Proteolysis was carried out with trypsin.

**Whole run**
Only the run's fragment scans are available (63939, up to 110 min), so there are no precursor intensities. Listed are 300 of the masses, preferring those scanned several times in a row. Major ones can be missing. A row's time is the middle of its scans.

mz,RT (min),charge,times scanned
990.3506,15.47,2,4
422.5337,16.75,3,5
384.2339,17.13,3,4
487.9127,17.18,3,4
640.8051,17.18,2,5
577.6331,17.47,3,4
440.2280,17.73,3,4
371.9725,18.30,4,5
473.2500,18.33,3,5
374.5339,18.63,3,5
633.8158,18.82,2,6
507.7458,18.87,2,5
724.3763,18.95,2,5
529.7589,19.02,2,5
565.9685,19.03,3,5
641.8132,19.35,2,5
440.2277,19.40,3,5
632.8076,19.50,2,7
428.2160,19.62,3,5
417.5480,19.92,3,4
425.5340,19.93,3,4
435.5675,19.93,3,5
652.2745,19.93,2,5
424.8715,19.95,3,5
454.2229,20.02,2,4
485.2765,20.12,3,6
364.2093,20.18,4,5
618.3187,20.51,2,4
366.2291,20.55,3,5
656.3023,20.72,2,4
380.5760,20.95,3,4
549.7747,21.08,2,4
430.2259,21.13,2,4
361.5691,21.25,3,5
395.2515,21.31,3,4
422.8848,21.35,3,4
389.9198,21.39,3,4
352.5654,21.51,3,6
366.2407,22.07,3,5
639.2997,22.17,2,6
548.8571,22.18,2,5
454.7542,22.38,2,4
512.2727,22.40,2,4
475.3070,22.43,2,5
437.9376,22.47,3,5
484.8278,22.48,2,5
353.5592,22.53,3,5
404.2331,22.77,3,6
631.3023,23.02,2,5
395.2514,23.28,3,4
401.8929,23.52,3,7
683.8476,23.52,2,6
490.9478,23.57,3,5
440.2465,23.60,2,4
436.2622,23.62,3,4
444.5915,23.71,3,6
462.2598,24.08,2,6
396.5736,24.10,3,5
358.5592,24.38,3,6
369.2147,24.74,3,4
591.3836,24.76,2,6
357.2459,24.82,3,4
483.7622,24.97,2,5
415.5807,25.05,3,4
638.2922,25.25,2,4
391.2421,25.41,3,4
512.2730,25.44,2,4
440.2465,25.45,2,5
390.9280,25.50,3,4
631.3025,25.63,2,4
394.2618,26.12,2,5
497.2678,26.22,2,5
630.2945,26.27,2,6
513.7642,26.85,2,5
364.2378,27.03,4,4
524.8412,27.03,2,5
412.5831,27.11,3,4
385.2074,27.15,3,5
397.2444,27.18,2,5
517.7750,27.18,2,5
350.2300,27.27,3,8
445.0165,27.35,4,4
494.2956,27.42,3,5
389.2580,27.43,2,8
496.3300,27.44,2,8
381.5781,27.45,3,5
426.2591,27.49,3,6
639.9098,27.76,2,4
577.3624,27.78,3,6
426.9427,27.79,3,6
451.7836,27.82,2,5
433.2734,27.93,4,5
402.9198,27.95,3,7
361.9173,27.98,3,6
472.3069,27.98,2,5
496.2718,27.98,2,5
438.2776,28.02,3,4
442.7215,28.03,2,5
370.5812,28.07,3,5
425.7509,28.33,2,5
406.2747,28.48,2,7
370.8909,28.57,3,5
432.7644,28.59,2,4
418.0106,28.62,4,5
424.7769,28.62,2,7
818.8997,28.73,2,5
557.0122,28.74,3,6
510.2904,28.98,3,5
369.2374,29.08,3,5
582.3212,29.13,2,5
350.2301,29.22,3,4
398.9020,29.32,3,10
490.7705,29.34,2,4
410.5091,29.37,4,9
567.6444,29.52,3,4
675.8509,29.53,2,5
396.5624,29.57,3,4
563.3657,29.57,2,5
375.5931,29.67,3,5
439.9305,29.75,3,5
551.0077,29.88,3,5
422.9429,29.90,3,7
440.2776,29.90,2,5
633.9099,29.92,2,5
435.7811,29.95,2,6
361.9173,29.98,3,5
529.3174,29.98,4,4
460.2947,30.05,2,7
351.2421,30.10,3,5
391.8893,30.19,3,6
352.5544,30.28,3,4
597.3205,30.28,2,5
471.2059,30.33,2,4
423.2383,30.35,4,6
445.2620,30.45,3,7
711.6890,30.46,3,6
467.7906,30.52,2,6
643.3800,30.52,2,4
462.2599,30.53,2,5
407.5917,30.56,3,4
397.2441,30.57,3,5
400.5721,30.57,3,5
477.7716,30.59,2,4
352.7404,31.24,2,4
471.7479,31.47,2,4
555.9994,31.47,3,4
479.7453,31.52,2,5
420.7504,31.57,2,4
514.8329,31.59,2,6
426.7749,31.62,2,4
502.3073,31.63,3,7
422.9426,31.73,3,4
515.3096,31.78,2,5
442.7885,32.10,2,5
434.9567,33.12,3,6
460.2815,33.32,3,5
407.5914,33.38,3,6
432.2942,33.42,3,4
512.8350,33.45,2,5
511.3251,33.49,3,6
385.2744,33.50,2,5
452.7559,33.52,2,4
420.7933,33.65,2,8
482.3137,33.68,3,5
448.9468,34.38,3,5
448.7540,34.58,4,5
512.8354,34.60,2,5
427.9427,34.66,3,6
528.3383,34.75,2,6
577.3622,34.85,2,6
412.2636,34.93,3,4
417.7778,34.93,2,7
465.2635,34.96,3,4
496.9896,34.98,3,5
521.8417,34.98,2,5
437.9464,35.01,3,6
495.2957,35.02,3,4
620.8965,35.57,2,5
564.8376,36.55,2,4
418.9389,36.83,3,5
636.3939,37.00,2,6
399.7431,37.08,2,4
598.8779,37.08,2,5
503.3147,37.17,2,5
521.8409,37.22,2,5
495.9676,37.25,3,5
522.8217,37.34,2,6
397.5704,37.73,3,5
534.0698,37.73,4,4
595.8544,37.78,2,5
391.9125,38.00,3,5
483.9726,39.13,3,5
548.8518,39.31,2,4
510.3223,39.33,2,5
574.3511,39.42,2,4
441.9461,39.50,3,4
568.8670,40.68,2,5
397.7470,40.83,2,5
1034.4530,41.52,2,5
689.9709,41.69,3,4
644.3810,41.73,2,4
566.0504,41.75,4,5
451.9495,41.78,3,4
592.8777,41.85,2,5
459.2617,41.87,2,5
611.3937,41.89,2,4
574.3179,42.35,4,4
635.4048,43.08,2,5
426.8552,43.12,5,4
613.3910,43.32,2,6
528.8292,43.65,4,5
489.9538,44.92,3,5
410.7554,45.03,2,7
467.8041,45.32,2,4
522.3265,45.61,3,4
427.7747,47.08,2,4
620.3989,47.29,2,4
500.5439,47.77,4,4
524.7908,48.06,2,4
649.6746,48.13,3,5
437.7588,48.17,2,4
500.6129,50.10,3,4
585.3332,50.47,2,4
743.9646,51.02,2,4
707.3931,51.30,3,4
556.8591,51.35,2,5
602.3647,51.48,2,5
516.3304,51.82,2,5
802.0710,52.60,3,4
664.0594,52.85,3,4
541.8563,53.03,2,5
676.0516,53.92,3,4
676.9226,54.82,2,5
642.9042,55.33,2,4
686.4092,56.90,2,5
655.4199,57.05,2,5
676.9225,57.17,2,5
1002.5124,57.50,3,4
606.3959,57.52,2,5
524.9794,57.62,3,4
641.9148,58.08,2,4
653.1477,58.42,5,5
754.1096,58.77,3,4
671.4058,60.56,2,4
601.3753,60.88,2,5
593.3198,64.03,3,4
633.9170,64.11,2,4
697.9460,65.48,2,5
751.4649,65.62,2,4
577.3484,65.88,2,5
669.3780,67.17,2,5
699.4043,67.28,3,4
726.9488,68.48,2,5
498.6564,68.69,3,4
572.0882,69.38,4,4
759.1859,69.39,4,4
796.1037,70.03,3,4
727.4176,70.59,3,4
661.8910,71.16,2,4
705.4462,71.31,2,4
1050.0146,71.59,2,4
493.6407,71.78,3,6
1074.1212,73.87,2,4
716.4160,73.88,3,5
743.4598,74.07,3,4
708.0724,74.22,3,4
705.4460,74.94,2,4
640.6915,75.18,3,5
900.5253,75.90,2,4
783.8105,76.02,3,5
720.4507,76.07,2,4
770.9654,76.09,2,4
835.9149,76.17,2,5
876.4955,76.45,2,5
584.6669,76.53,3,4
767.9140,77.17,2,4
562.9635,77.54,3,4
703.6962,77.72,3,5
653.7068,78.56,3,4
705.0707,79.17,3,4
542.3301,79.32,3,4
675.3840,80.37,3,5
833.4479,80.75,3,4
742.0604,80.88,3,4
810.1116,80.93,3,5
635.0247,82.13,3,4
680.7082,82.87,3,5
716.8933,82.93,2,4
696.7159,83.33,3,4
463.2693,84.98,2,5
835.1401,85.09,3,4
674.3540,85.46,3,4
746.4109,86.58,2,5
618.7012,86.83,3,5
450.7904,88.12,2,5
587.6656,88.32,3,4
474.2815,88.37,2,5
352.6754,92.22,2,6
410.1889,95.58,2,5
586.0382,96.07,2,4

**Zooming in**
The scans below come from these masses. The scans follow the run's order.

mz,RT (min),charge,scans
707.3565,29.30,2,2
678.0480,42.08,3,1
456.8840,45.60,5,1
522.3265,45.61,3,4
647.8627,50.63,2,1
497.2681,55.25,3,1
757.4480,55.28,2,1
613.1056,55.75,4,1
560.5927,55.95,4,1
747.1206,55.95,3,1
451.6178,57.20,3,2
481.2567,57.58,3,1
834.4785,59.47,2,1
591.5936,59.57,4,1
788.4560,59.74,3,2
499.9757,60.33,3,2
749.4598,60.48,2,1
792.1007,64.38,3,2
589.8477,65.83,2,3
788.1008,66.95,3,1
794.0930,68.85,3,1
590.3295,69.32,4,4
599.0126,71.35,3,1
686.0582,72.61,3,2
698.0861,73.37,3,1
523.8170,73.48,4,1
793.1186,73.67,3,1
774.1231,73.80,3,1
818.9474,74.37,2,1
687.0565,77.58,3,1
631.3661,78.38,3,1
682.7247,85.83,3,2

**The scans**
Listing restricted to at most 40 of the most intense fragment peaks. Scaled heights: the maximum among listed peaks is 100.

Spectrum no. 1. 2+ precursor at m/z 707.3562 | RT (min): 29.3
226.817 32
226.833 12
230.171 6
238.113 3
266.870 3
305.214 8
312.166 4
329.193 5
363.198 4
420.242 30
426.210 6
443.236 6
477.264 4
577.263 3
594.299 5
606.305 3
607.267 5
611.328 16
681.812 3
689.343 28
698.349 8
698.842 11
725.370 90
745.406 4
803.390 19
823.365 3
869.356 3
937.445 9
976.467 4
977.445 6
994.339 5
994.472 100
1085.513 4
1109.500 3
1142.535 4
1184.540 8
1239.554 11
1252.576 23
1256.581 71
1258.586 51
Likeliest peptide: (tmtpro)-DGPDNPANGPR [0.99]
Annotated peaks:
226.817 32 none
226.833 12 none
230.171 6 none
238.113 3 none
266.870 3 none
305.214 8 cleaved tag
312.166 4 y3-NH3
329.193 5 y3
363.198 4 none
420.242 30 b1
426.210 6 y4-NH3
443.236 6 y4
477.264 4 b2
577.263 3 none
594.299 5 y6-NH3
606.305 3 none
607.267 5 none
611.328 16 y6
681.812 3 none
689.343 28 b4
698.349 8 precursor-H2O^2+
698.842 11 precursor-NH3^2+
725.370 90 y7
745.406 4 none
803.390 19 b5
823.365 3 y8-NH3
869.356 3 none
937.445 9 y9
976.467 4 y10-H2O
977.445 6 y10-NH3
994.339 5 none
994.472 100 y10
1085.513 4 b8
1109.500 3 none
1142.535 4 b9
1184.540 8 none
1239.554 11 none
1252.576 23 none
1256.581 71 none
1258.586 51 none

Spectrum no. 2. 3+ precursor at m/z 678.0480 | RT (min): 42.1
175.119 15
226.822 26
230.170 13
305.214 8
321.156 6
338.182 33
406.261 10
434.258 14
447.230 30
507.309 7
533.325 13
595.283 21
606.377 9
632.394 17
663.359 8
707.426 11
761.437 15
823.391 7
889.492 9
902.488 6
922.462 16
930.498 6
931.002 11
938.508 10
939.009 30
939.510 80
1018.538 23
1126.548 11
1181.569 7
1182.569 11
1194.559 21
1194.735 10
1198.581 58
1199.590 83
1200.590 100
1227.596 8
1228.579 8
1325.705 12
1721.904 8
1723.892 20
Likeliest peptide: (tmtpro)-TTVTPAYK(tmtpro)DNGTR [0.90]
Annotated peaks:
175.119 15 y1
226.822 26 none
230.170 13 none
305.214 8 cleaved tag
321.156 6 none
338.182 33 none
406.261 10 b1
434.258 14 none
447.230 30 y4
507.309 7 b2
533.325 13 none
595.283 21 none
606.377 9 b3
632.394 17 none
663.359 8 y9^2+
707.426 11 b4
761.437 15 none
823.391 7 none
889.492 9 none
902.488 6 none
922.462 16 none
930.498 6 none
931.002 11 none
938.508 10 none
939.009 30 none
939.510 80 none
1018.538 23 none
1126.548 11 none
1181.569 7 none
1182.569 11 none
1194.559 21 none
1194.735 10 none
1198.581 58 none
1199.590 83 none
1200.590 100 none
1227.596 8 none
1228.579 8 none
1325.705 12 y9
1721.904 8 none
1723.892 20 none

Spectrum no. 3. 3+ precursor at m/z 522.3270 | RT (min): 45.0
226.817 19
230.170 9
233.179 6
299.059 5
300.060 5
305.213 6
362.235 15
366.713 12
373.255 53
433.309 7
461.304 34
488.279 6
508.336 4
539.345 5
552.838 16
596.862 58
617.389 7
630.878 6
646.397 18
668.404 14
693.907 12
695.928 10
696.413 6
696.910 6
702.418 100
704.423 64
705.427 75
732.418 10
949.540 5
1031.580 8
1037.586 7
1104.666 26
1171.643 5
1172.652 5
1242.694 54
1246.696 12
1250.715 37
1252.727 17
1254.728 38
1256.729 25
Likeliest peptide: (tmtpro)-GVPSK(tmtpro)DVVR [0.99]
Annotated peaks:
226.817 19 none
230.170 9 none
233.179 6 none
299.059 5 none
300.060 5 none
305.213 6 cleaved tag
362.235 15 b1
366.713 12 none
373.255 53 y3
433.309 7 a2
461.304 34 b2
488.279 6 y4
508.336 4 none
539.345 5 b5^2+
552.838 16 y7^2+
596.862 58 b6^2+
617.389 7 int. PSK(tmtpro)
630.878 6 none
646.397 18 b7^2+
668.404 14 none
693.907 12 none
695.928 10 b8^2+
696.413 6 none
696.910 6 none
702.418 100 none
704.423 64 none
705.427 75 none
732.418 10 int. PSK(tmtpro)D
949.540 5 none
1031.580 8 none
1037.586 7 none
1104.666 26 y7
1171.643 5 none
1172.652 5 none
1242.694 54 none
1246.696 12 none
1250.715 37 none
1252.727 17 none
1254.728 38 none
1256.729 25 none

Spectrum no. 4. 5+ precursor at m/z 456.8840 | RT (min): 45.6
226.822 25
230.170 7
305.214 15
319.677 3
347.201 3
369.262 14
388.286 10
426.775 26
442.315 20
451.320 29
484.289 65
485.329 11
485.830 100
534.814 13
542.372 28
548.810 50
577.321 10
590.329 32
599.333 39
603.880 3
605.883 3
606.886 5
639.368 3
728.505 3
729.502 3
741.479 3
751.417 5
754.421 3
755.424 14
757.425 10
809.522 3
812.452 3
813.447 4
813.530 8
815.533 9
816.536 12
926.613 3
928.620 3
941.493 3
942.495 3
Likeliest peptide: (tmtpro)-K(tmtpro)DDETLSK(tmtpro)K(tmtpro) [0.99]
Annotated peaks:
226.822 25 none
230.170 7 none
305.214 15 cleaved tag
319.677 3 none
347.201 3 none
369.262 14 b1^2+
388.286 10 none
426.775 26 b2^2+
442.315 20 y2^2+
451.320 29 y1
484.289 65 b3^2+
485.329 11 none
485.830 100 y3^2+
534.814 13 none
542.372 28 y4^2+
548.810 50 b4^2+
577.321 10 none
590.329 32 b5-H2O^2+
599.333 39 b5^2+
603.880 3 none
605.883 3 none
606.886 5 none
639.368 3 none
728.505 3 none
729.502 3 none
741.479 3 none
751.417 5 none
754.421 3 none
755.424 14 none
757.425 10 none
809.522 3 none
812.452 3 none
813.447 4 none
813.530 8 none
815.533 9 none
816.536 12 none
926.613 3 none
928.620 3 none
941.493 3 none
942.495 3 none

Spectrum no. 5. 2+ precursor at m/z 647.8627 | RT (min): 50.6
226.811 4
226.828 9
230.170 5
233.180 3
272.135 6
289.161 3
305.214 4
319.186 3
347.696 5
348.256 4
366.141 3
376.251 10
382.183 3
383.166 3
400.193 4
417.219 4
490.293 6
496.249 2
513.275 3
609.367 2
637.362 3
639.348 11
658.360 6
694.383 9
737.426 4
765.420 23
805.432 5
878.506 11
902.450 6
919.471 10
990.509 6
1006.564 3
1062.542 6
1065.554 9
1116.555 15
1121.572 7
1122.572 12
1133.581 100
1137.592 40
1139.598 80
Likeliest peptide: (tmtpro)-ANFGALQNR [0.99]
Annotated peaks:
226.811 4 none
226.828 9 none
230.170 5 none
233.180 3 none
272.135 6 y2-NH3
289.161 3 y2
305.214 4 cleaved tag
319.186 3 none
347.696 5 none
348.256 4 a1
366.141 3 none
376.251 10 b1
382.183 3 none
383.166 3 none
400.193 4 y3-NH3
417.219 4 y3
490.293 6 b2
496.249 2 none
513.275 3 y4-NH3
609.367 2 a3
637.362 3 b3
639.348 11 precursor-NH3^2+
658.360 6 y6
694.383 9 b4
737.426 4 a5
765.420 23 b5
805.432 5 y7
878.506 11 b6
902.450 6 y8-NH3
919.471 10 y8
990.509 6 none
1006.564 3 b7
1062.542 6 none
1065.554 9 none
1116.555 15 none
1121.572 7 none
1122.572 12 none
1133.581 100 none
1137.592 40 none
1139.598 80 none

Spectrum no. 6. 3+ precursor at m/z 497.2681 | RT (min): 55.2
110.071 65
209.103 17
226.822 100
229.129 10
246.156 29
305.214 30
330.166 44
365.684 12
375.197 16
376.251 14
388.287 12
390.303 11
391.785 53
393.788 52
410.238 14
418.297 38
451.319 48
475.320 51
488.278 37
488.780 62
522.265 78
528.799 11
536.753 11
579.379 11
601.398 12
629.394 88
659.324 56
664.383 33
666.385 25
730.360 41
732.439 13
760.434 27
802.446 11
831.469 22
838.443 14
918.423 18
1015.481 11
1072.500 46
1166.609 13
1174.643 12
Likeliest peptide: (tmtpro)-IGPGMAHFEAR [0.99]
Annotated peaks:
110.071 65 immonium H
209.103 17 int. AH
226.822 100 none
229.129 10 y2-NH3
246.156 29 y2
305.214 30 cleaved tag
330.166 44 y5^2+
365.684 12 y6^2+
375.197 16 y3
376.251 14 none
388.287 12 none
390.303 11 a1
391.785 53 none
393.788 52 none
410.238 14 none
418.297 38 b1
451.319 48 none
475.320 51 b2
488.278 37 none
488.780 62 none
522.265 78 y4
528.799 11 none
536.753 11 y10^2+
579.379 11 none
601.398 12 a4
629.394 88 b4
659.324 56 y5
664.383 33 none
666.385 25 none
730.360 41 y6
732.439 13 a5
760.434 27 b5
802.446 11 none
831.469 22 b6
838.443 14 none
918.423 18 y8
1015.481 11 y9
1072.500 46 y10
1166.609 13 none
1174.643 12 none

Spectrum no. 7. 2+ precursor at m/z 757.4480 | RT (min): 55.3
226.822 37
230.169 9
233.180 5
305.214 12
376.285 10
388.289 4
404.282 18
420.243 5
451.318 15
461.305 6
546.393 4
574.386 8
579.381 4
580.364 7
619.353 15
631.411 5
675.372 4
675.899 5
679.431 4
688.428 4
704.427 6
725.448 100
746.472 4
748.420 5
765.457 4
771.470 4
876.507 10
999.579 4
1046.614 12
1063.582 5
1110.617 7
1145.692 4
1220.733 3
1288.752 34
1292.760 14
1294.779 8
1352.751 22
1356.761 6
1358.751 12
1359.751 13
Likeliest peptide: (tmtpro)-VGLGGM(ox)VEK(tmtpro) [0.99]
Annotated peaks:
226.822 37 none
230.169 9 none
233.180 5 none
305.214 12 cleaved tag
376.285 10 a1
388.289 4 none
404.282 18 b1
420.243 5 none
451.318 15 y1
461.305 6 b2
546.393 4 a3
574.386 8 b3
579.381 4 none
580.364 7 y2
619.353 15 none
631.411 5 b4
675.372 4 none
675.899 5 none
679.431 4 y3
688.428 4 b5
704.427 6 none
725.448 100 precursor-CH4SO^2+
746.472 4 none
748.420 5 none
765.457 4 none
771.470 4 b6-CH4SO
876.507 10 y6-CH4SO
999.579 4 b8-CH4SO
1046.614 12 y8-CH4SO
1063.582 5 b8
1110.617 7 y8
1145.692 4 none
1220.733 3 none
1288.752 34 none
1292.760 14 none
1294.779 8 none
1352.751 22 none
1356.761 6 none
1358.751 12 none
1359.751 13 none

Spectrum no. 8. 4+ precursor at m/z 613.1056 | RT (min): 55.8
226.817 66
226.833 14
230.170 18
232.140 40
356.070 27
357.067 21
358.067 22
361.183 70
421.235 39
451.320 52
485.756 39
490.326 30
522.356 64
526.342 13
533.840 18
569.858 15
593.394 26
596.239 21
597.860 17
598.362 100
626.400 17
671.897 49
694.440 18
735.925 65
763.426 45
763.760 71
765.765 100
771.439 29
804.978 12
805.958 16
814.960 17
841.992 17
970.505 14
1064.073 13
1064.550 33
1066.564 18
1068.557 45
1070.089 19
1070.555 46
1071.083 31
Likeliest peptide: (tmtpro)-SK(tmtpro)QVSIIDEVRQPEGR [0.90]
Annotated peaks:
226.817 66 none
226.833 14 none
230.170 18 none
232.140 40 y2
356.070 27 none
357.067 21 none
358.067 22 none
361.183 70 y3
421.235 39 y7^2+
451.320 52 none
485.756 39 y8^2+
490.326 30 none
522.356 64 none
526.342 13 b4^2+
533.840 18 none
569.858 15 b5^2+
593.394 26 none
596.239 21 none
597.860 17 none
598.362 100 none
626.400 17 b6^2+
671.897 49 none
694.440 18 none
735.925 65 none
763.426 45 none
763.760 71 none
765.765 100 none
771.439 29 none
804.978 12 b9^2+
805.958 16 none
814.960 17 none
841.992 17 none
970.505 14 y8
1064.073 13 none
1064.550 33 none
1066.564 18 none
1068.557 45 none
1070.089 19 none
1070.555 46 none
1071.083 31 none

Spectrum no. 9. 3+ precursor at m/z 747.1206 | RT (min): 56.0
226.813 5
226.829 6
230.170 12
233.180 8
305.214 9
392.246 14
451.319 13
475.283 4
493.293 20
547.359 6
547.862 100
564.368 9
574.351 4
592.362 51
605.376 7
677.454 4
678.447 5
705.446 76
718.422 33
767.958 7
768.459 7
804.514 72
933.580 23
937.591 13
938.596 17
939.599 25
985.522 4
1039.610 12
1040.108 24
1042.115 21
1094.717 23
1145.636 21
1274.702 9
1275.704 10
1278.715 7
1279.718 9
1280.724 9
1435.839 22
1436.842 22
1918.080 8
Likeliest peptide: (tmtpro)-STVIVPEDPNK(tmtpro)K(tmtpro) [0.99]
Annotated peaks:
226.813 5 none
226.829 6 none
230.170 12 none
233.180 8 none
305.214 9 cleaved tag
392.246 14 b1
451.319 13 y1
475.283 4 b2-H2O
493.293 20 b2
547.359 6 none
547.862 100 y4^2+
564.368 9 a3
574.351 4 b3-H2O
592.362 51 b3
605.376 7 y5^2+
677.454 4 a4
678.447 5 none
705.446 76 b4
718.422 33 y7^2+
767.958 7 y8^2+
768.459 7 y8^2+ iso1
804.514 72 b5
933.580 23 none
937.591 13 none
938.596 17 none
939.599 25 none
985.522 4 int. PEDPNK(tmtpro)
1039.610 12 none
1040.108 24 none
1042.115 21 none
1094.717 23 y4
1145.636 21 b8
1274.702 9 none
1275.704 10 none
1278.715 7 none
1279.718 9 none
1280.724 9 none
1435.839 22 y7
1436.842 22 y7 iso1
1918.080 8 none

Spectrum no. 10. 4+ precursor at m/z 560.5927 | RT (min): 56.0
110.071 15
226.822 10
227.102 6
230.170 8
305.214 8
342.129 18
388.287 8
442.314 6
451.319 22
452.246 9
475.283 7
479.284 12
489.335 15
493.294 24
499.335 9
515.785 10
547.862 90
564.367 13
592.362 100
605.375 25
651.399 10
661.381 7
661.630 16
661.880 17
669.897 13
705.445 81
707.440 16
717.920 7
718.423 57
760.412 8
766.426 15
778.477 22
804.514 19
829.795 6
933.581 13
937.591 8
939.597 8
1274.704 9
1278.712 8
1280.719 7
The same neutral mass as scan 9, in a different charge state and at about the same time. Recurring here: scan 9's b2, b3, b4, b5, y1, y4^2+, y5^2+ and y7^2+.
Likeliest peptide: (tmtpro)-STVIVPEDPNK(tmtpro)K(tmtpro) [0.99]
Annotated peaks:
110.071 15 none
226.822 10 none
227.102 6 int. PE
230.170 8 none
305.214 8 cleaved tag
342.129 18 int. PED
388.287 8 none
442.314 6 y2^2+
451.319 22 y1
452.246 9 none
475.283 7 b2-H2O
479.284 12 y7^3+
489.335 15 none
493.294 24 b2
499.335 9 y3^2+
515.785 10 none
547.862 90 y4^2+
564.367 13 a3
592.362 100 b3
605.375 25 y5^2+
651.399 10 none
661.381 7 y6-NH3^2+
661.630 16 none
661.880 17 none
669.897 13 y6^2+
705.445 81 b4
707.440 16 none
717.920 7 none
718.423 57 y7^2+
760.412 8 none
766.426 15 none
778.477 22 none
804.514 19 b5
829.795 6 none
933.581 13 none
937.591 8 none
939.597 8 none
1274.704 9 none
1278.712 8 none
1280.719 7 none
Probably co-isolated: (tmtpro)-ALAFAHDEAK(tmtpro) (3+), giving b2 489.34, y3 651.40, b4 707.44, y4 766.43, b5 778.48

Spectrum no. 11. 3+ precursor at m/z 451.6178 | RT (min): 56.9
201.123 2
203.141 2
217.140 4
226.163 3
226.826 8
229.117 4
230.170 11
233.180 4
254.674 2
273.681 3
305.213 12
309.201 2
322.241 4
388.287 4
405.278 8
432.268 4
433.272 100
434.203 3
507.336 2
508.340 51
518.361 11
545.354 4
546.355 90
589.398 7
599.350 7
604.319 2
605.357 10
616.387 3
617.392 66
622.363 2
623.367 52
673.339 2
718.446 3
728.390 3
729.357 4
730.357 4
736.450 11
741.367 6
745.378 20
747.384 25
Likeliest peptide: (tmtpro)-QLALDGK(tmtpro) [0.50] or (tmtpro)-QLAIDGK(tmtpro) [0.50]
Leucine and isoleucine cannot be told apart here.
Annotated peaks under the best match:
201.123 2 int. LD-CO
203.141 2 none
217.140 4 none
226.163 3 y1^2+
226.826 8 none
229.117 4 int. LD
230.170 11 none
233.180 4 none
254.674 2 y2^2+
273.681 3 none
305.213 12 cleaved tag
309.201 2 none
322.241 4 none
388.287 4 none
405.278 8 a1
432.268 4 none
433.272 100 b1
434.203 3 none
507.336 2 none
508.340 51 y2
518.361 11 a2
545.354 4 none
546.355 90 b2
589.398 7 a3
599.350 7 none
604.319 2 none
605.357 10 y3-H2O
616.387 3 none
617.392 66 b3
622.363 2 none
623.367 52 y3
673.339 2 none
718.446 3 y4-H2O
728.390 3 none
729.357 4 none
730.357 4 none
736.450 11 y4
741.367 6 none
745.378 20 none
747.384 25 none

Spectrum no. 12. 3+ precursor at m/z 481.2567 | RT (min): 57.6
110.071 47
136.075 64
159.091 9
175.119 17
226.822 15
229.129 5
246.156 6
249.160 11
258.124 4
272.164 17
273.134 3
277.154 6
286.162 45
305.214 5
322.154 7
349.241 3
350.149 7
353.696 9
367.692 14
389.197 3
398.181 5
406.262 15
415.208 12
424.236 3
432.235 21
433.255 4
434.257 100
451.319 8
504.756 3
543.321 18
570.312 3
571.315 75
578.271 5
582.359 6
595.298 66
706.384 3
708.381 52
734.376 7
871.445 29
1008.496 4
Likeliest peptide: (tmtpro)-EHYLYWAR [0.99]
Annotated peaks:
110.071 47 immonium H
136.075 64 immonium Y
159.091 9 immonium W
175.119 17 y1
226.822 15 none
229.129 5 y2-NH3
246.156 6 y2
249.160 11 none
258.124 4 int. WA
272.164 17 none
273.134 3 none
277.154 6 b2-H2O^2+
286.162 45 b2^2+
305.214 5 cleaved tag
322.154 7 int. YW-CO
349.241 3 none
350.149 7 int. YW
353.696 9 none
367.692 14 b3^2+
389.197 3 none
398.181 5 none
406.262 15 a1
415.208 12 y3-NH3
424.236 3 b4^2+
432.235 21 y3
433.255 4 none
434.257 100 b1
451.319 8 none
504.756 3 y7^2+
543.321 18 a2
570.312 3 none
571.315 75 b2
578.271 5 y4-NH3
582.359 6 none
595.298 66 y4
706.384 3 a3
708.381 52 y5
734.376 7 b3
871.445 29 y6
1008.496 4 y7

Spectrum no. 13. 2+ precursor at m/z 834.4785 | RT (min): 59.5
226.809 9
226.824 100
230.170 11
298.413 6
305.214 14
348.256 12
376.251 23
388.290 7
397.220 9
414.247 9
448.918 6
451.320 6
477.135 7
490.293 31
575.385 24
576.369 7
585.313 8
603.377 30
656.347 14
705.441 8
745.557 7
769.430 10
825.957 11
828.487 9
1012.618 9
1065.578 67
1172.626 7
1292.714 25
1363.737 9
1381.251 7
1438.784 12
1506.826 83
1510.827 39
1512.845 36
Likeliest peptide: (tmtpro)-ANLPQALAGNPAAR [0.99]
Annotated peaks:
226.809 9 none
226.824 100 none
230.170 11 none
298.413 6 none
305.214 14 cleaved tag
348.256 12 a1
376.251 23 b1
388.290 7 none
397.220 9 y4-NH3
414.247 9 y4
448.918 6 none
451.320 6 none
477.135 7 none
490.293 31 b2
575.385 24 a3
576.369 7 none
585.313 8 y6
603.377 30 b3
656.347 14 y7
705.441 8 none
745.557 7 none
769.430 10 y8
825.957 11 precursor-NH3^2+
828.487 9 b5
1012.618 9 b7
1065.578 67 y11
1172.626 7 none
1292.714 25 y13
1363.737 9 none
1381.251 7 none
1438.784 12 none
1506.826 83 none
1510.827 39 none
1512.845 36 none

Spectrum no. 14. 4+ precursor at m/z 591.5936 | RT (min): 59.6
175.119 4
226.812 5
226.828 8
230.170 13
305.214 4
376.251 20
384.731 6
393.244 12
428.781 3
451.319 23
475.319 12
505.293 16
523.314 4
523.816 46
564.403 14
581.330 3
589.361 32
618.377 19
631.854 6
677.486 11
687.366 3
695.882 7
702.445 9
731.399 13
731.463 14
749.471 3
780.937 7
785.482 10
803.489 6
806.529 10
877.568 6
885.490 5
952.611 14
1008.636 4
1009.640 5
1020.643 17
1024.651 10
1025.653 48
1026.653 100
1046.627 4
Likeliest peptide: (tmtpro)-AVNLTVAQTDPGIK(tmtpro)GDR [0.99]
Annotated peaks:
175.119 4 y1
226.812 5 none
226.828 8 none
230.170 13 none
305.214 4 cleaved tag
376.251 20 b1
384.731 6 none
393.244 12 none
428.781 3 none
451.319 23 none
475.319 12 b2
505.293 16 none
523.314 4 none
523.816 46 y7^2+
564.403 14 none
581.330 3 y8^2+
589.361 32 b3
618.377 19 none
631.854 6 y9^2+
677.486 11 none
687.366 3 y10-NH3^2+
695.882 7 y10^2+
702.445 9 b4
731.399 13 y11^2+
731.463 14 none
749.471 3 none
780.937 7 y12^2+
785.482 10 b5-H2O
803.489 6 b5
806.529 10 none
877.568 6 none
885.490 5 none
952.611 14 none
1008.636 4 none
1009.640 5 none
1020.643 17 none
1024.651 10 none
1025.653 48 none
1026.653 100 none
1046.627 4 y7

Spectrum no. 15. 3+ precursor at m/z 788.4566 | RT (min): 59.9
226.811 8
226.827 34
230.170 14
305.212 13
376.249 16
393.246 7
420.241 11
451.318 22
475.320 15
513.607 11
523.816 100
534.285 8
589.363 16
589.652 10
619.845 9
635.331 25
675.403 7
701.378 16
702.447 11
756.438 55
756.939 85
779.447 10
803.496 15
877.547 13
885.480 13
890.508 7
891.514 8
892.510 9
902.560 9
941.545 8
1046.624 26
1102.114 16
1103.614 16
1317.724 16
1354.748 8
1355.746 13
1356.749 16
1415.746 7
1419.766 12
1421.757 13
The same neutral mass as scan 14, at another charge and at about the same time. The peaks in common include that scan's b1, b2, b3, b4, b5, y7 and y7^2+.
Likeliest peptide: (tmtpro)-AVNLTVAQTDPGIK(tmtpro)GDR [0.90]
Annotated peaks:
226.811 8 none
226.827 34 none
230.170 14 none
305.212 13 cleaved tag
376.249 16 b1
393.246 7 none
420.241 11 none
451.318 22 none
475.320 15 b2
513.607 11 none
523.816 100 y7^2+
534.285 8 none
589.363 16 b3
589.652 10 none
619.845 9 none
635.331 25 none
675.403 7 none
701.378 16 none
702.447 11 b4
756.438 55 none
756.939 85 none
779.447 10 none
803.496 15 b5
877.547 13 none
885.480 13 none
890.508 7 none
891.514 8 none
892.510 9 none
902.560 9 b6
941.545 8 none
1046.624 26 y7
1102.114 16 none
1103.614 16 none
1317.724 16 b10
1354.748 8 none
1355.746 13 none
1356.749 16 none
1415.746 7 none
1419.766 12 none
1421.757 13 none

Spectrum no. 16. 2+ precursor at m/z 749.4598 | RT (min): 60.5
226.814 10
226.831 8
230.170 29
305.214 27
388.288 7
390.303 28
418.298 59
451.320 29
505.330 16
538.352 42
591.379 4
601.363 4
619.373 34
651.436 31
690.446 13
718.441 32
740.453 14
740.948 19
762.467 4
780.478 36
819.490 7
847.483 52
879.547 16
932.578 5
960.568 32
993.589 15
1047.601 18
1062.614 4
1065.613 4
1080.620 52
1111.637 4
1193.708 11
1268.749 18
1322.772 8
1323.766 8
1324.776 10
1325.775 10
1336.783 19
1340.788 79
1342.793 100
Likeliest peptide: (tmtpro)-ISNVELSK(tmtpro) [0.99]
Annotated peaks:
226.814 10 none
226.831 8 none
230.170 29 none
305.214 27 cleaved tag
388.288 7 none
390.303 28 a1
418.298 59 b1
451.320 29 y1
505.330 16 b2
538.352 42 y2
591.379 4 a3
601.363 4 b3-H2O
619.373 34 b3
651.436 31 y3
690.446 13 a4
718.441 32 b4
740.453 14 precursor-H2O^2+
740.948 19 precursor-NH3^2+
762.467 4 y4-H2O
780.478 36 y4
819.490 7 a5
847.483 52 b5
879.547 16 y5
932.578 5 a6
960.568 32 b6
993.589 15 y6
1047.601 18 b7
1062.614 4 y7-H2O
1065.613 4 none
1080.620 52 y7
1111.637 4 none
1193.708 11 none
1268.749 18 none
1322.772 8 none
1323.766 8 none
1324.776 10 none
1325.775 10 none
1336.783 19 none
1340.788 79 none
1342.793 100 none

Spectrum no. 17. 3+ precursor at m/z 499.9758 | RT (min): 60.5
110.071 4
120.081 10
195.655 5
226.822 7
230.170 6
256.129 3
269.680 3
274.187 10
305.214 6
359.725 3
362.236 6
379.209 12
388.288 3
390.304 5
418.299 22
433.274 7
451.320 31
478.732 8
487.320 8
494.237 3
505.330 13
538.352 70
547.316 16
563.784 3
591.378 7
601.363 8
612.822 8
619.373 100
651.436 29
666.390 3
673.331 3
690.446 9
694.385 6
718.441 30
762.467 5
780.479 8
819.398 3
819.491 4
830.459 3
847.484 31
The same neutral mass as scan 16, in a different charge state and at about the same time. Recurring here: scan 16's b2, b3, b4, b5, y1, y2, y3 and y4.
Likeliest peptide: (tmtpro)-ISNVELSK(tmtpro) [0.99]
Annotated peaks:
110.071 4 none
120.081 10 none
195.655 5 none
226.822 7 none
230.170 6 none
256.129 3 none
269.680 3 y2^2+
274.187 10 none
305.214 6 cleaved tag
359.725 3 none
362.236 6 none
379.209 12 none
388.288 3 none
390.304 5 a1
418.299 22 b1
433.274 7 none
451.320 31 y1
478.732 8 none
487.320 8 b2-H2O
494.237 3 none
505.330 13 b2
538.352 70 y2
547.316 16 none
563.784 3 none
591.378 7 a3
601.363 8 b3-H2O
612.822 8 none
619.373 100 b3
651.436 29 y3
666.390 3 none
673.331 3 none
690.446 9 a4
694.385 6 none
718.441 30 b4
762.467 5 y4-H2O
780.479 8 y4
819.398 3 none
819.491 4 a5
830.459 3 b5-NH3
847.484 31 b5

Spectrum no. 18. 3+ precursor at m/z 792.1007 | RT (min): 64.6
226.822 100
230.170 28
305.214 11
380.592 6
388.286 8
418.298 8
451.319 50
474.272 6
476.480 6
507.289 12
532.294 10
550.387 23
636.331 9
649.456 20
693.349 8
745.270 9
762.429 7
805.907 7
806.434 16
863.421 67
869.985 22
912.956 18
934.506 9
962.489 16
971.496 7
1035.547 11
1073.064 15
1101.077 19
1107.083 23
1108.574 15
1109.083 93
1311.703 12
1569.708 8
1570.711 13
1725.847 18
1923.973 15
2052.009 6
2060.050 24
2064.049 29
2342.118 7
Likeliest peptide: (tmtpro)-W(ox)EGITRPYSAEDVVK(tmtpro) [0.90]
Annotated peaks:
226.822 100 none
230.170 28 none
305.214 11 cleaved tag
380.592 6 none
388.286 8 none
418.298 8 none
451.319 50 y1
474.272 6 y6-NH3^2+
476.480 6 none
507.289 12 b1
532.294 10 b6^2+
550.387 23 y2
636.331 9 b2
649.456 20 y3
693.349 8 b3
745.270 9 none
762.429 7 none
805.907 7 b11^2+
806.434 16 b4
863.421 67 b12^2+
869.985 22 y13^2+
912.956 18 b13^2+
934.506 9 y14^2+
962.489 16 b14^2+
971.496 7 none
1035.547 11 none
1073.064 15 none
1101.077 19 none
1107.083 23 none
1108.574 15 none
1109.083 93 none
1311.703 12 y9
1569.708 8 none
1570.711 13 none
1725.847 18 b12
1923.973 15 b14
2052.009 6 none
2060.050 24 none
2064.049 29 none
2342.118 7 none

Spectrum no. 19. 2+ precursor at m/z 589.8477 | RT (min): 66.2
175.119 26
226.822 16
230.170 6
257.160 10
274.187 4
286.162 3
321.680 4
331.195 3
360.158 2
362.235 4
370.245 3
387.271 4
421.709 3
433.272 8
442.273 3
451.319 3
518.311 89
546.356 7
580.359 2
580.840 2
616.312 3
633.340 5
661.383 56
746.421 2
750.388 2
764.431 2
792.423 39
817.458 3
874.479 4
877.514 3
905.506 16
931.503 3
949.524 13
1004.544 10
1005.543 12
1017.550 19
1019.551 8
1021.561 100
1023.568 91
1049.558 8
Likeliest peptide: (tmtpro)-GAIDMIVR [0.99]
Annotated peaks:
175.119 26 y1
226.822 16 none
230.170 6 none
257.160 10 y2-NH3
274.187 4 y2
286.162 3 none
321.680 4 none
331.195 3 none
360.158 2 int. IDM
362.235 4 b1
370.245 3 y3-NH3
387.271 4 y3
421.709 3 none
433.272 8 b2
442.273 3 none
451.319 3 none
518.311 89 y4
546.356 7 b3
580.359 2 none
580.840 2 precursor-H2O^2+
616.312 3 y5-NH3
633.340 5 y5
661.383 56 b4
746.421 2 y6
750.388 2 none
764.431 2 a5
792.423 39 b5
817.458 3 y7
874.479 4 none
877.514 3 a6
905.506 16 b6
931.503 3 none
949.524 13 none
1004.544 10 none
1005.543 12 none
1017.550 19 none
1019.551 8 none
1021.561 100 none
1023.568 91 none
1049.558 8 none

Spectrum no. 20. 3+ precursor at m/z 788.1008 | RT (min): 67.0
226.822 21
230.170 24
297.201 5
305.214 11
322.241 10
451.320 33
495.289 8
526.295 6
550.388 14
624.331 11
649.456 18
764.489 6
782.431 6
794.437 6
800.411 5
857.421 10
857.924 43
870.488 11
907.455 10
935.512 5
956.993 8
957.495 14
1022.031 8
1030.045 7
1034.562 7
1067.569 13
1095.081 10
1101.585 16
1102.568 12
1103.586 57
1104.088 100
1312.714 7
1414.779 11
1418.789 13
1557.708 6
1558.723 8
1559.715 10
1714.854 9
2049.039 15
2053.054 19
Compared with scan 18, the neutral mass is about 12.00 Da lighter. Recurring here: that scan's y1, y2 and y3. Moved by the same mass, divided by the ion's charge: scan 18's b1 to 495.29, b2 to 624.33, b4 to 794.44, b6^2+ to 526.30, b12^2+ to 857.42.
Likeliest peptide: (tmtpro)-W(kyn)EGITRPYSAEDVVK(tmtpro) [0.85] or another sequence or form [0.15]
Annotated peaks:
226.822 21 none
230.170 24 none
297.201 5 none
305.214 11 cleaved tag
322.241 10 none
451.320 33 y1
495.289 8 b1
526.295 6 b6^2+
550.388 14 y2
624.331 11 b2
649.456 18 y3
764.489 6 y4
782.431 6 precursor-NH3^3+
794.437 6 b4
800.411 5 none
857.421 10 b12^2+
857.924 43 none
870.488 11 none
907.455 10 none
935.512 5 none
956.993 8 none
957.495 14 none
1022.031 8 none
1030.045 7 none
1034.562 7 b6-NH3
1067.569 13 none
1095.081 10 none
1101.585 16 none
1102.568 12 none
1103.586 57 none
1104.088 100 none
1312.714 7 none
1414.779 11 none
1418.789 13 none
1557.708 6 none
1558.723 8 none
1559.715 10 none
1714.854 9 none
2049.039 15 none
2053.054 19 none

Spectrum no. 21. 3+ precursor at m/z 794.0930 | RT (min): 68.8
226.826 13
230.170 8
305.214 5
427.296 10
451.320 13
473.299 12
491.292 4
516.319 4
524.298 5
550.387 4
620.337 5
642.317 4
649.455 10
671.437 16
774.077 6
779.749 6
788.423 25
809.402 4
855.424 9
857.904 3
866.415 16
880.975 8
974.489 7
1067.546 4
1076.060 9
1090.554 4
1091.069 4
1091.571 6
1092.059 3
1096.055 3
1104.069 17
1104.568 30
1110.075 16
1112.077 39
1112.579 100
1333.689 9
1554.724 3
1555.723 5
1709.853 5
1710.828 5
Likeliest peptide: (tmtpro)-WEGITRPYSAEDVVK(tmtpro) with a sodium ion in place of a proton (+21.982 Da) (unlocalised) [0.40] or another sequence or form [0.60]
Annotated peaks:
226.826 13 none
230.170 8 none
305.214 5 cleaved tag
427.296 10 none
451.320 13 y1
473.299 12 none
491.292 4 b1
516.319 4 none
524.298 5 b6^2+
550.387 4 y2
620.337 5 b2
642.317 4 none
649.455 10 y3
671.437 16 none
774.077 6 none
779.749 6 none
788.423 25 precursor-NH3^3+
809.402 4 none
855.424 9 none
857.904 3 b12-NH3^2+
866.415 16 b12^2+
880.975 8 y13^2+
974.489 7 none
1067.546 4 none
1076.060 9 none
1090.554 4 none
1091.069 4 none
1091.571 6 none
1092.059 3 none
1096.055 3 none
1104.069 17 none
1104.568 30 none
1110.075 16 none
1112.077 39 none
1112.579 100 none
1333.689 9 y9
1554.724 3 none
1555.723 5 none
1709.853 5 none
1710.828 5 none

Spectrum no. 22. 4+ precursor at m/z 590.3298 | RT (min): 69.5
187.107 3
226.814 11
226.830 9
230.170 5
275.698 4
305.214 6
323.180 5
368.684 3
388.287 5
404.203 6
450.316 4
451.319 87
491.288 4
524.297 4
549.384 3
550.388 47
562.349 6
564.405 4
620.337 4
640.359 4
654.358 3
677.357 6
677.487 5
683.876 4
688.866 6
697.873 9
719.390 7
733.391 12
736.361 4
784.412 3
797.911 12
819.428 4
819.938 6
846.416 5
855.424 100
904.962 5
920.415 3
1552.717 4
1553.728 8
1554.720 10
Relative to scan 20, this peptide measures about 3.99 Da lighter. Shared peaks include that scan's y1 and y2. Shifted by that mass, divided by the ion's charge: scan 20's b1 to 491.29, b2 to 620.34, b6^2+ to 524.30, b12^2+ to 855.42.
Likeliest peptide: (tmtpro)-WEGITRPYSAEDVVK(tmtpro) [0.99]
Annotated peaks:
187.107 3 none
226.814 11 none
226.830 9 none
230.170 5 none
275.698 4 y2^2+
305.214 6 cleaved tag
323.180 5 none
368.684 3 none
388.287 5 none
404.203 6 none
450.316 4 none
451.319 87 y1
491.288 4 b1
524.297 4 b6^2+
549.384 3 none
550.388 47 y2
562.349 6 none
564.405 4 none
620.337 4 b2
640.359 4 none
654.358 3 b8^2+
677.357 6 b3
677.487 5 none
683.876 4 none
688.866 6 b9-H2O^2+
697.873 9 b9^2+
719.390 7 none
733.391 12 b10^2+
736.361 4 none
784.412 3 none
797.911 12 b11^2+
819.428 4 none
819.938 6 none
846.416 5 b12-H2O^2+
855.424 100 b12^2+
904.962 5 b13^2+
920.415 3 none
1552.717 4 none
1553.728 8 none
1554.720 10 none

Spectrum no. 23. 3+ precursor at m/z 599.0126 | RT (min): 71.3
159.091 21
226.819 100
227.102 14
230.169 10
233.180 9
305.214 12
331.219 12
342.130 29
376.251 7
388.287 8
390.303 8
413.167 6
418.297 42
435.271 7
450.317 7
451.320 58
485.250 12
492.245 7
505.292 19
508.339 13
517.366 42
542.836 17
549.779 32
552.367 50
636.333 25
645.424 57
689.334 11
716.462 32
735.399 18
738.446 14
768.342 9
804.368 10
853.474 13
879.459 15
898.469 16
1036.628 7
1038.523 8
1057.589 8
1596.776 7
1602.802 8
Likeliest peptide: (tmtpro)-LVQAPEDWTK(tmtpro) [0.99]
Annotated peaks:
159.091 21 immonium W
226.819 100 none
227.102 14 int. PE
230.169 10 none
233.180 9 none
305.214 12 cleaved tag
331.219 12 none
342.130 29 int. PED
376.251 7 none
388.287 8 none
390.303 8 a1
413.167 6 int. APED
418.297 42 b1
435.271 7 none
450.317 7 none
451.320 58 y1
485.250 12 none
492.245 7 none
505.292 19 none
508.339 13 none
517.366 42 b2
542.836 17 none
549.779 32 none
552.367 50 y2
636.333 25 none
645.424 57 b3
689.334 11 none
716.462 32 b4
735.399 18 none
738.446 14 y3
768.342 9 none
804.368 10 none
853.474 13 y4
879.459 15 none
898.469 16 none
1036.628 7 none
1038.523 8 none
1057.589 8 b7
1596.776 7 none
1602.802 8 none

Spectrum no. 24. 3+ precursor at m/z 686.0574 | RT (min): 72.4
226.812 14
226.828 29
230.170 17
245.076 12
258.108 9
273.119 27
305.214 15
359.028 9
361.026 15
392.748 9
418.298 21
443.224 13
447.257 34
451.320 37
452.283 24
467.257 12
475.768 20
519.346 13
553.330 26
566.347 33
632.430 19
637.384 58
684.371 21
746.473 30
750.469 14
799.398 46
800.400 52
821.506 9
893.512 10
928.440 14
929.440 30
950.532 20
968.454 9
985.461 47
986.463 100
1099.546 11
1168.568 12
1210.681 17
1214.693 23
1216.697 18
Likeliest peptide: (tmtpro)-ITLNM(ox)GVGEAIADK(tmtpro) [0.99]
Annotated peaks:
226.812 14 none
226.828 29 none
230.170 17 none
245.076 12 none
258.108 9 int. GEA
273.119 27 none
305.214 15 cleaved tag
359.028 9 none
361.026 15 none
392.748 9 none
418.298 21 b1
443.224 13 none
447.257 34 none
451.320 37 y1
452.283 24 none
467.257 12 none
475.768 20 none
519.346 13 b2
553.330 26 none
566.347 33 y2
632.430 19 b3
637.384 58 y3
684.371 21 none
746.473 30 b4
750.469 14 y4
799.398 46 none
800.400 52 none
821.506 9 y5
893.512 10 b5
928.440 14 none
929.440 30 none
950.532 20 b6
968.454 9 none
985.461 47 none
986.463 100 none
1099.546 11 none
1168.568 12 none
1210.681 17 none
1214.693 23 none
1216.697 18 none

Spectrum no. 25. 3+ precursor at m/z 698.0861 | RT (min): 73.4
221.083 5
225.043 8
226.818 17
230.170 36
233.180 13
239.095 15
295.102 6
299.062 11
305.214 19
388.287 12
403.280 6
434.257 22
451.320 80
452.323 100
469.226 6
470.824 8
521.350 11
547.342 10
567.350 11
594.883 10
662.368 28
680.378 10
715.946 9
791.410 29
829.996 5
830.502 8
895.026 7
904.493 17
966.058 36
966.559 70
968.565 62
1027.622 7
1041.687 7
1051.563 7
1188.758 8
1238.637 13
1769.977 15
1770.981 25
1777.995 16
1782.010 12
Likeliest peptide: (tmtpro)-EIDEIFTGK(tmtpro)K(tmtpro) [0.99]
Annotated peaks:
221.083 5 none
225.043 8 none
226.818 17 none
230.170 36 none
233.180 13 none
239.095 15 none
295.102 6 none
299.062 11 none
305.214 19 cleaved tag
388.287 12 none
403.280 6 none
434.257 22 b1
451.320 80 y1
452.323 100 none
469.226 6 none
470.824 8 y3^2+
521.350 11 y4^2+
547.342 10 b2
567.350 11 none
594.883 10 y5^2+
662.368 28 b3
680.378 10 none
715.946 9 y7^2+
791.410 29 b4
829.996 5 y9^2+
830.502 8 y9^2+ iso1
895.026 7 none
904.493 17 b5
966.058 36 none
966.559 70 none
968.565 62 none
1027.622 7 none
1041.687 7 y4
1051.563 7 b6
1188.758 8 y5
1238.637 13 none
1769.977 15 none
1770.981 25 none
1777.995 16 none
1782.010 12 none

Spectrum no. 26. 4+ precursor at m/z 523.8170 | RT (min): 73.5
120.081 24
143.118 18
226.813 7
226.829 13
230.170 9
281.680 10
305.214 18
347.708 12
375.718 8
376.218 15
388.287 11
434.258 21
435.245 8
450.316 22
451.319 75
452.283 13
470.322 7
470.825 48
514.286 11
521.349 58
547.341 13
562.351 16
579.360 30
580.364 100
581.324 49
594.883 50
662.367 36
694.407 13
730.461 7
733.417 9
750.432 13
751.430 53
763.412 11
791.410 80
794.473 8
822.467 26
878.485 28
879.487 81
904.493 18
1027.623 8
The same neutral mass as scan 25, in a different charge state and at about the same time. Shared peaks include that scan's b2, b3, b4, b5, y1, y3^2+, y4^2+ and y5^2+.
Likeliest peptide: (tmtpro)-EIDEIFTGK(tmtpro)K(tmtpro) [0.99]
Annotated peaks:
120.081 24 immonium F
143.118 18 none
226.813 7 none
226.829 13 none
230.170 9 none
281.680 10 none
305.214 18 cleaved tag
347.708 12 none
375.718 8 none
376.218 15 none
388.287 11 none
434.258 21 b1
435.245 8 none
450.316 22 none
451.319 75 y1
452.283 13 none
470.322 7 none
470.825 48 y3^2+
514.286 11 none
521.349 58 y4^2+
547.341 13 b2
562.351 16 none
579.360 30 none
580.364 100 none
581.324 49 none
594.883 50 y5^2+
662.367 36 b3
694.407 13 none
730.461 7 none
733.417 9 none
750.432 13 none
751.430 53 none
763.412 11 a4
791.410 80 b4
794.473 8 none
822.467 26 none
878.485 28 none
879.487 81 none
904.493 18 b5
1027.623 8 none
Probably co-isolated: (tmtpro)-FELGAGIEK(tmtpro) (3+), giving y2 580.36, b2 581.32, b3 694.41, b4 751.43, b5 822.47, b6 879.49

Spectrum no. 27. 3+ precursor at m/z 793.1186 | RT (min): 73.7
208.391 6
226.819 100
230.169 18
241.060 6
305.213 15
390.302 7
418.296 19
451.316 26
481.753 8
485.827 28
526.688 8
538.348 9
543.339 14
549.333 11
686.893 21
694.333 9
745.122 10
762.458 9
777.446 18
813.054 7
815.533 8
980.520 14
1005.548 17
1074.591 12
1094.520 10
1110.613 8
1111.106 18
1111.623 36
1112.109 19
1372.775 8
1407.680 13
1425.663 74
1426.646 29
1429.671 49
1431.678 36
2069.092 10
Likeliest peptide: (tmtpro)-IMIDLDGTEN(deam)K(tmtpro)SK(tmtpro) [0.99]
Annotated peaks:
208.391 6 none
226.819 100 none
230.169 18 none
241.060 6 none
305.213 15 cleaved tag
390.302 7 a1
418.296 19 b1
451.316 26 y1
481.753 8 none
485.827 28 y3^2+
526.688 8 none
538.348 9 y2
543.339 14 y4^2+
549.333 11 b2
686.893 21 y7^2+
694.333 9 none
745.122 10 none
762.458 9 none
777.446 18 b4
813.054 7 none
815.533 8 none
980.520 14 y12^2+
1005.548 17 b6
1074.591 12 none
1094.520 10 none
1110.613 8 none
1111.106 18 none
1111.623 36 none
1112.109 19 none
1372.775 8 y7
1407.680 13 b10
1425.663 74 none
1426.646 29 none
1429.671 49 none
1431.678 36 none
2069.092 10 none

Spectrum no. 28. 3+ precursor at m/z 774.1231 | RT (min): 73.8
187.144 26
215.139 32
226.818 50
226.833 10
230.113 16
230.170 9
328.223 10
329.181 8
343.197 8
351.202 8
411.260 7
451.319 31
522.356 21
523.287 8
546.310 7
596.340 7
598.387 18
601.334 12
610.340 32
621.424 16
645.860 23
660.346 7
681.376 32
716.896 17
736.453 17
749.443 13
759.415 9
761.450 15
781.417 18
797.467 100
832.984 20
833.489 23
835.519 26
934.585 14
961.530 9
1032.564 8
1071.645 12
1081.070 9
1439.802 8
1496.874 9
Likeliest peptide: TLLTQVAPPGVTAHVVDVAK(tmtpro) [0.99]
Annotated peaks:
187.144 26 a2
215.139 32 b2
226.818 50 none
226.833 10 none
230.113 16 int. TQ
230.170 9 none
328.223 10 b3
329.181 8 int. TQV
343.197 8 int. LTQ
351.202 8 int. PPGV
411.260 7 b4-H2O
451.319 31 y1
522.356 21 y2
523.287 8 int. PPGVTA
546.310 7 none
596.340 7 none
598.387 18 none
601.334 12 none
610.340 32 none
621.424 16 y3
645.860 23 none
660.346 7 none
681.376 32 none
716.896 17 none
736.453 17 y4
749.443 13 none
759.415 9 none
761.450 15 none
781.417 18 none
797.467 100 y13^2+
832.984 20 y14^2+
833.489 23 y14^2+ iso1
835.519 26 y5
934.585 14 y6
961.530 9 b10-NH3
1032.564 8 none
1071.645 12 y7
1081.070 9 none
1439.802 8 none
1496.874 9 y12

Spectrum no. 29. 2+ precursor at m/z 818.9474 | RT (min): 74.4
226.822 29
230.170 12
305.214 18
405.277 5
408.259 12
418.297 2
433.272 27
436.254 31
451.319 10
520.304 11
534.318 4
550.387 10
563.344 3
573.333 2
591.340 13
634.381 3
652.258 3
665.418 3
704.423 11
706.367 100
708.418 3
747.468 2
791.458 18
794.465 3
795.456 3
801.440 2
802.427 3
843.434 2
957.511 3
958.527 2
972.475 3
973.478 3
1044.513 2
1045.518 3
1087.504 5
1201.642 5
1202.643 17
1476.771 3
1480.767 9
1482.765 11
Likeliest peptide: (tmtpro)-MPFYEDVK(tmtpro) [0.99]
Annotated peaks:
226.822 29 none
230.170 12 none
305.214 18 cleaved tag
405.277 5 none
408.259 12 a1
418.297 2 none
433.272 27 none
436.254 31 b1
451.319 10 y1
520.304 11 none
534.318 4 none
550.387 10 y2
563.344 3 none
573.333 2 none
591.340 13 none
634.381 3 none
652.258 3 int. PFYED
665.418 3 y3
704.423 11 none
706.367 100 none
708.418 3 none
747.468 2 none
791.458 18 none
794.465 3 y4
795.456 3 none
801.440 2 none
802.427 3 none
843.434 2 b4
957.511 3 y5
958.527 2 none
972.475 3 b5
973.478 3 b5 iso1
1044.513 2 none
1045.518 3 none
1087.504 5 b6
1201.642 5 y7
1202.643 17 none
1476.771 3 none
1480.767 9 none
1482.765 11 none

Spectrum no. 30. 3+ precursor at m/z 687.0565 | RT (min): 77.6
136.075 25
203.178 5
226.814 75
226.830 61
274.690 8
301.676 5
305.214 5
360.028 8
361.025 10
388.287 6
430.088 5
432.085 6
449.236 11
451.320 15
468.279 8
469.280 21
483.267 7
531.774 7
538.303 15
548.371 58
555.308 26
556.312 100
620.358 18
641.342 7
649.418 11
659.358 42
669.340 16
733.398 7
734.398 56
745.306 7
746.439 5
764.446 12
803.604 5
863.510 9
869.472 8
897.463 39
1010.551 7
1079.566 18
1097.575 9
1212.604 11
Likeliest peptide: (tmtpro)-SLDNYISVVDTPK(tmtpro) [0.99]
Annotated peaks:
136.075 25 immonium Y
203.178 5 none
226.814 75 none
226.830 61 none
274.690 8 y2^2+
301.676 5 none
305.214 5 cleaved tag
360.028 8 none
361.025 10 none
388.287 6 none
430.088 5 none
432.085 6 none
449.236 11 none
451.320 15 y1
468.279 8 none
469.280 21 none
483.267 7 none
531.774 7 none
538.303 15 none
548.371 58 y2
555.308 26 none
556.312 100 none
620.358 18 b3
641.342 7 none
649.418 11 y3
659.358 42 none
669.340 16 none
733.398 7 none
734.398 56 b4
745.306 7 none
746.439 5 y4-H2O
764.446 12 y4
803.604 5 none
863.510 9 y5
869.472 8 a5
897.463 39 b5
1010.551 7 b6
1079.566 18 b7-H2O
1097.575 9 b7
1212.604 11 none

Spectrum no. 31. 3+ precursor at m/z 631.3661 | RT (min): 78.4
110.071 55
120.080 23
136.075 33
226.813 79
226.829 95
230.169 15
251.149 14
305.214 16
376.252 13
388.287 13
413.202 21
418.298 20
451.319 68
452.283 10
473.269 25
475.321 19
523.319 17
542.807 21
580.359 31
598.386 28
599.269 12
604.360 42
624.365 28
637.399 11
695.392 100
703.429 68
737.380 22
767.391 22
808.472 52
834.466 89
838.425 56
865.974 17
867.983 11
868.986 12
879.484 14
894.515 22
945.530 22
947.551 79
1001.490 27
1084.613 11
Likeliest peptide: (tmtpro)-LGEVMLHIDEK(tmtpro) [0.99]
Annotated peaks:
110.071 55 immonium H
120.080 23 none
136.075 33 none
226.813 79 none
226.829 95 none
230.169 15 none
251.149 14 int. LH
305.214 16 cleaved tag
376.252 13 none
388.287 13 none
413.202 21 none
418.298 20 b1
451.319 68 y1
452.283 10 none
473.269 25 y5^2+
475.321 19 b2
523.319 17 none
542.807 21 b7^2+
580.359 31 y2
598.386 28 none
599.269 12 none
604.360 42 b3
624.365 28 none
637.399 11 none
695.392 100 y3
703.429 68 b4
737.380 22 none
767.391 22 none
808.472 52 y4
834.466 89 b5
838.425 56 none
865.974 17 none
867.983 11 none
868.986 12 none
879.484 14 none
894.515 22 none
945.530 22 y5
947.551 79 b6
1001.490 27 none
1084.613 11 b7

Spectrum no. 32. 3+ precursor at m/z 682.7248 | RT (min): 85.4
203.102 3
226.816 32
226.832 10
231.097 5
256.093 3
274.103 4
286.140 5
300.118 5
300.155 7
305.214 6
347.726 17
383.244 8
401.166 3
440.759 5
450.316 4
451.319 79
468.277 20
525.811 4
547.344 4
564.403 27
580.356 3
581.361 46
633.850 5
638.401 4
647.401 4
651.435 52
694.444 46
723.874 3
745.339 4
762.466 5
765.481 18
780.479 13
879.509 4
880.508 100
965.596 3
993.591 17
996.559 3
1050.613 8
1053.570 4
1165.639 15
Likeliest peptide: (tmtpro)-YLLADLGDTESLK(tmtpro) [0.99]
Annotated peaks:
203.102 3 int. TE-CO
226.816 32 none
226.832 10 none
231.097 5 int. TE
256.093 3 int. GDT-H2O
274.103 4 int. GDT
286.140 5 int. DLG
300.118 5 none
300.155 7 int. LAD
305.214 6 cleaved tag
347.726 17 none
383.244 8 none
401.166 3 int. DLGD
440.759 5 none
450.316 4 none
451.319 79 y1
468.277 20 b1
525.811 4 none
547.344 4 none
564.403 27 y2
580.356 3 none
581.361 46 b2
633.850 5 none
638.401 4 none
647.401 4 none
651.435 52 y3
694.444 46 b3
723.874 3 none
745.339 4 none
762.466 5 y4-H2O
765.481 18 b4
780.479 13 y4
879.509 4 none
880.508 100 b5
965.596 3 a6
993.591 17 b6
996.559 3 y6
1050.613 8 b7
1053.570 4 y7
1165.639 15 b8

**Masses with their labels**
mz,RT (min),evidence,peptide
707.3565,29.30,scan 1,(tmtpro)-DGPDNPANGPR
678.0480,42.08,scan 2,(tmtpro)-TTVTPAYK(tmtpro)DNGTR
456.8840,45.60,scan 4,(tmtpro)-K(tmtpro)DDETLSK(tmtpro)K(tmtpro)
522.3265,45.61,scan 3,(tmtpro)-GVPSK(tmtpro)DVVR
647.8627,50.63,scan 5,(tmtpro)-ANFGALQNR
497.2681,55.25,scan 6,(tmtpro)-IGPGMAHFEAR
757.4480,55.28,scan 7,(tmtpro)-VGLGGM(ox)VEK(tmtpro)
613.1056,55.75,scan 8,(tmtpro)-SK(tmtpro)QVSIIDEVRQPEGR
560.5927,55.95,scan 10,(tmtpro)-STVIVPEDPNK(tmtpro)K(tmtpro)
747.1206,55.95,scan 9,(tmtpro)-STVIVPEDPNK(tmtpro)K(tmtpro)
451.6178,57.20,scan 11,(tmtpro)-QLALDGK(tmtpro) (I or L uncertain)
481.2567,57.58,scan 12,(tmtpro)-EHYLYWAR
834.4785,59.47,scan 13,(tmtpro)-ANLPQALAGNPAAR
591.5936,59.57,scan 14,(tmtpro)-AVNLTVAQTDPGIK(tmtpro)GDR
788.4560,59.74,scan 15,(tmtpro)-AVNLTVAQTDPGIK(tmtpro)GDR
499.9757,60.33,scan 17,(tmtpro)-ISNVELSK(tmtpro)
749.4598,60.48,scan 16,(tmtpro)-ISNVELSK(tmtpro)
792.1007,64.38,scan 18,(tmtpro)-W(ox)EGITRPYSAEDVVK(tmtpro)
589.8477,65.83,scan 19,(tmtpro)-GAIDMIVR
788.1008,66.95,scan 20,(tmtpro)-W(kyn)EGITRPYSAEDVVK(tmtpro)
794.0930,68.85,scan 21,(tmtpro)-WEGITRPYSAEDVVK(tmtpro) with a sodium ion in place of a proton (+21.982 Da) (unlocalised) (only a guess)
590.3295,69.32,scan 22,(tmtpro)-WEGITRPYSAEDVVK(tmtpro)
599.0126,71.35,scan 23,(tmtpro)-LVQAPEDWTK(tmtpro)
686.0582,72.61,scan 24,(tmtpro)-ITLNM(ox)GVGEAIADK(tmtpro)
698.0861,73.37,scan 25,(tmtpro)-EIDEIFTGK(tmtpro)K(tmtpro)
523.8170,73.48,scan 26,(tmtpro)-EIDEIFTGK(tmtpro)K(tmtpro)
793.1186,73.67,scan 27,(tmtpro)-IMIDLDGTEN(deam)K(tmtpro)SK(tmtpro)
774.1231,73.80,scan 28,TLLTQVAPPGVTAHVVDVAK(tmtpro)
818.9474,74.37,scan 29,(tmtpro)-MPFYEDVK(tmtpro)
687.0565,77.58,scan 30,(tmtpro)-SLDNYISVVDTPK(tmtpro)
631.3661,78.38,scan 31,(tmtpro)-LGEVMLHIDEK(tmtpro)
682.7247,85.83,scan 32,(tmtpro)-YLLADLGDTESLK(tmtpro)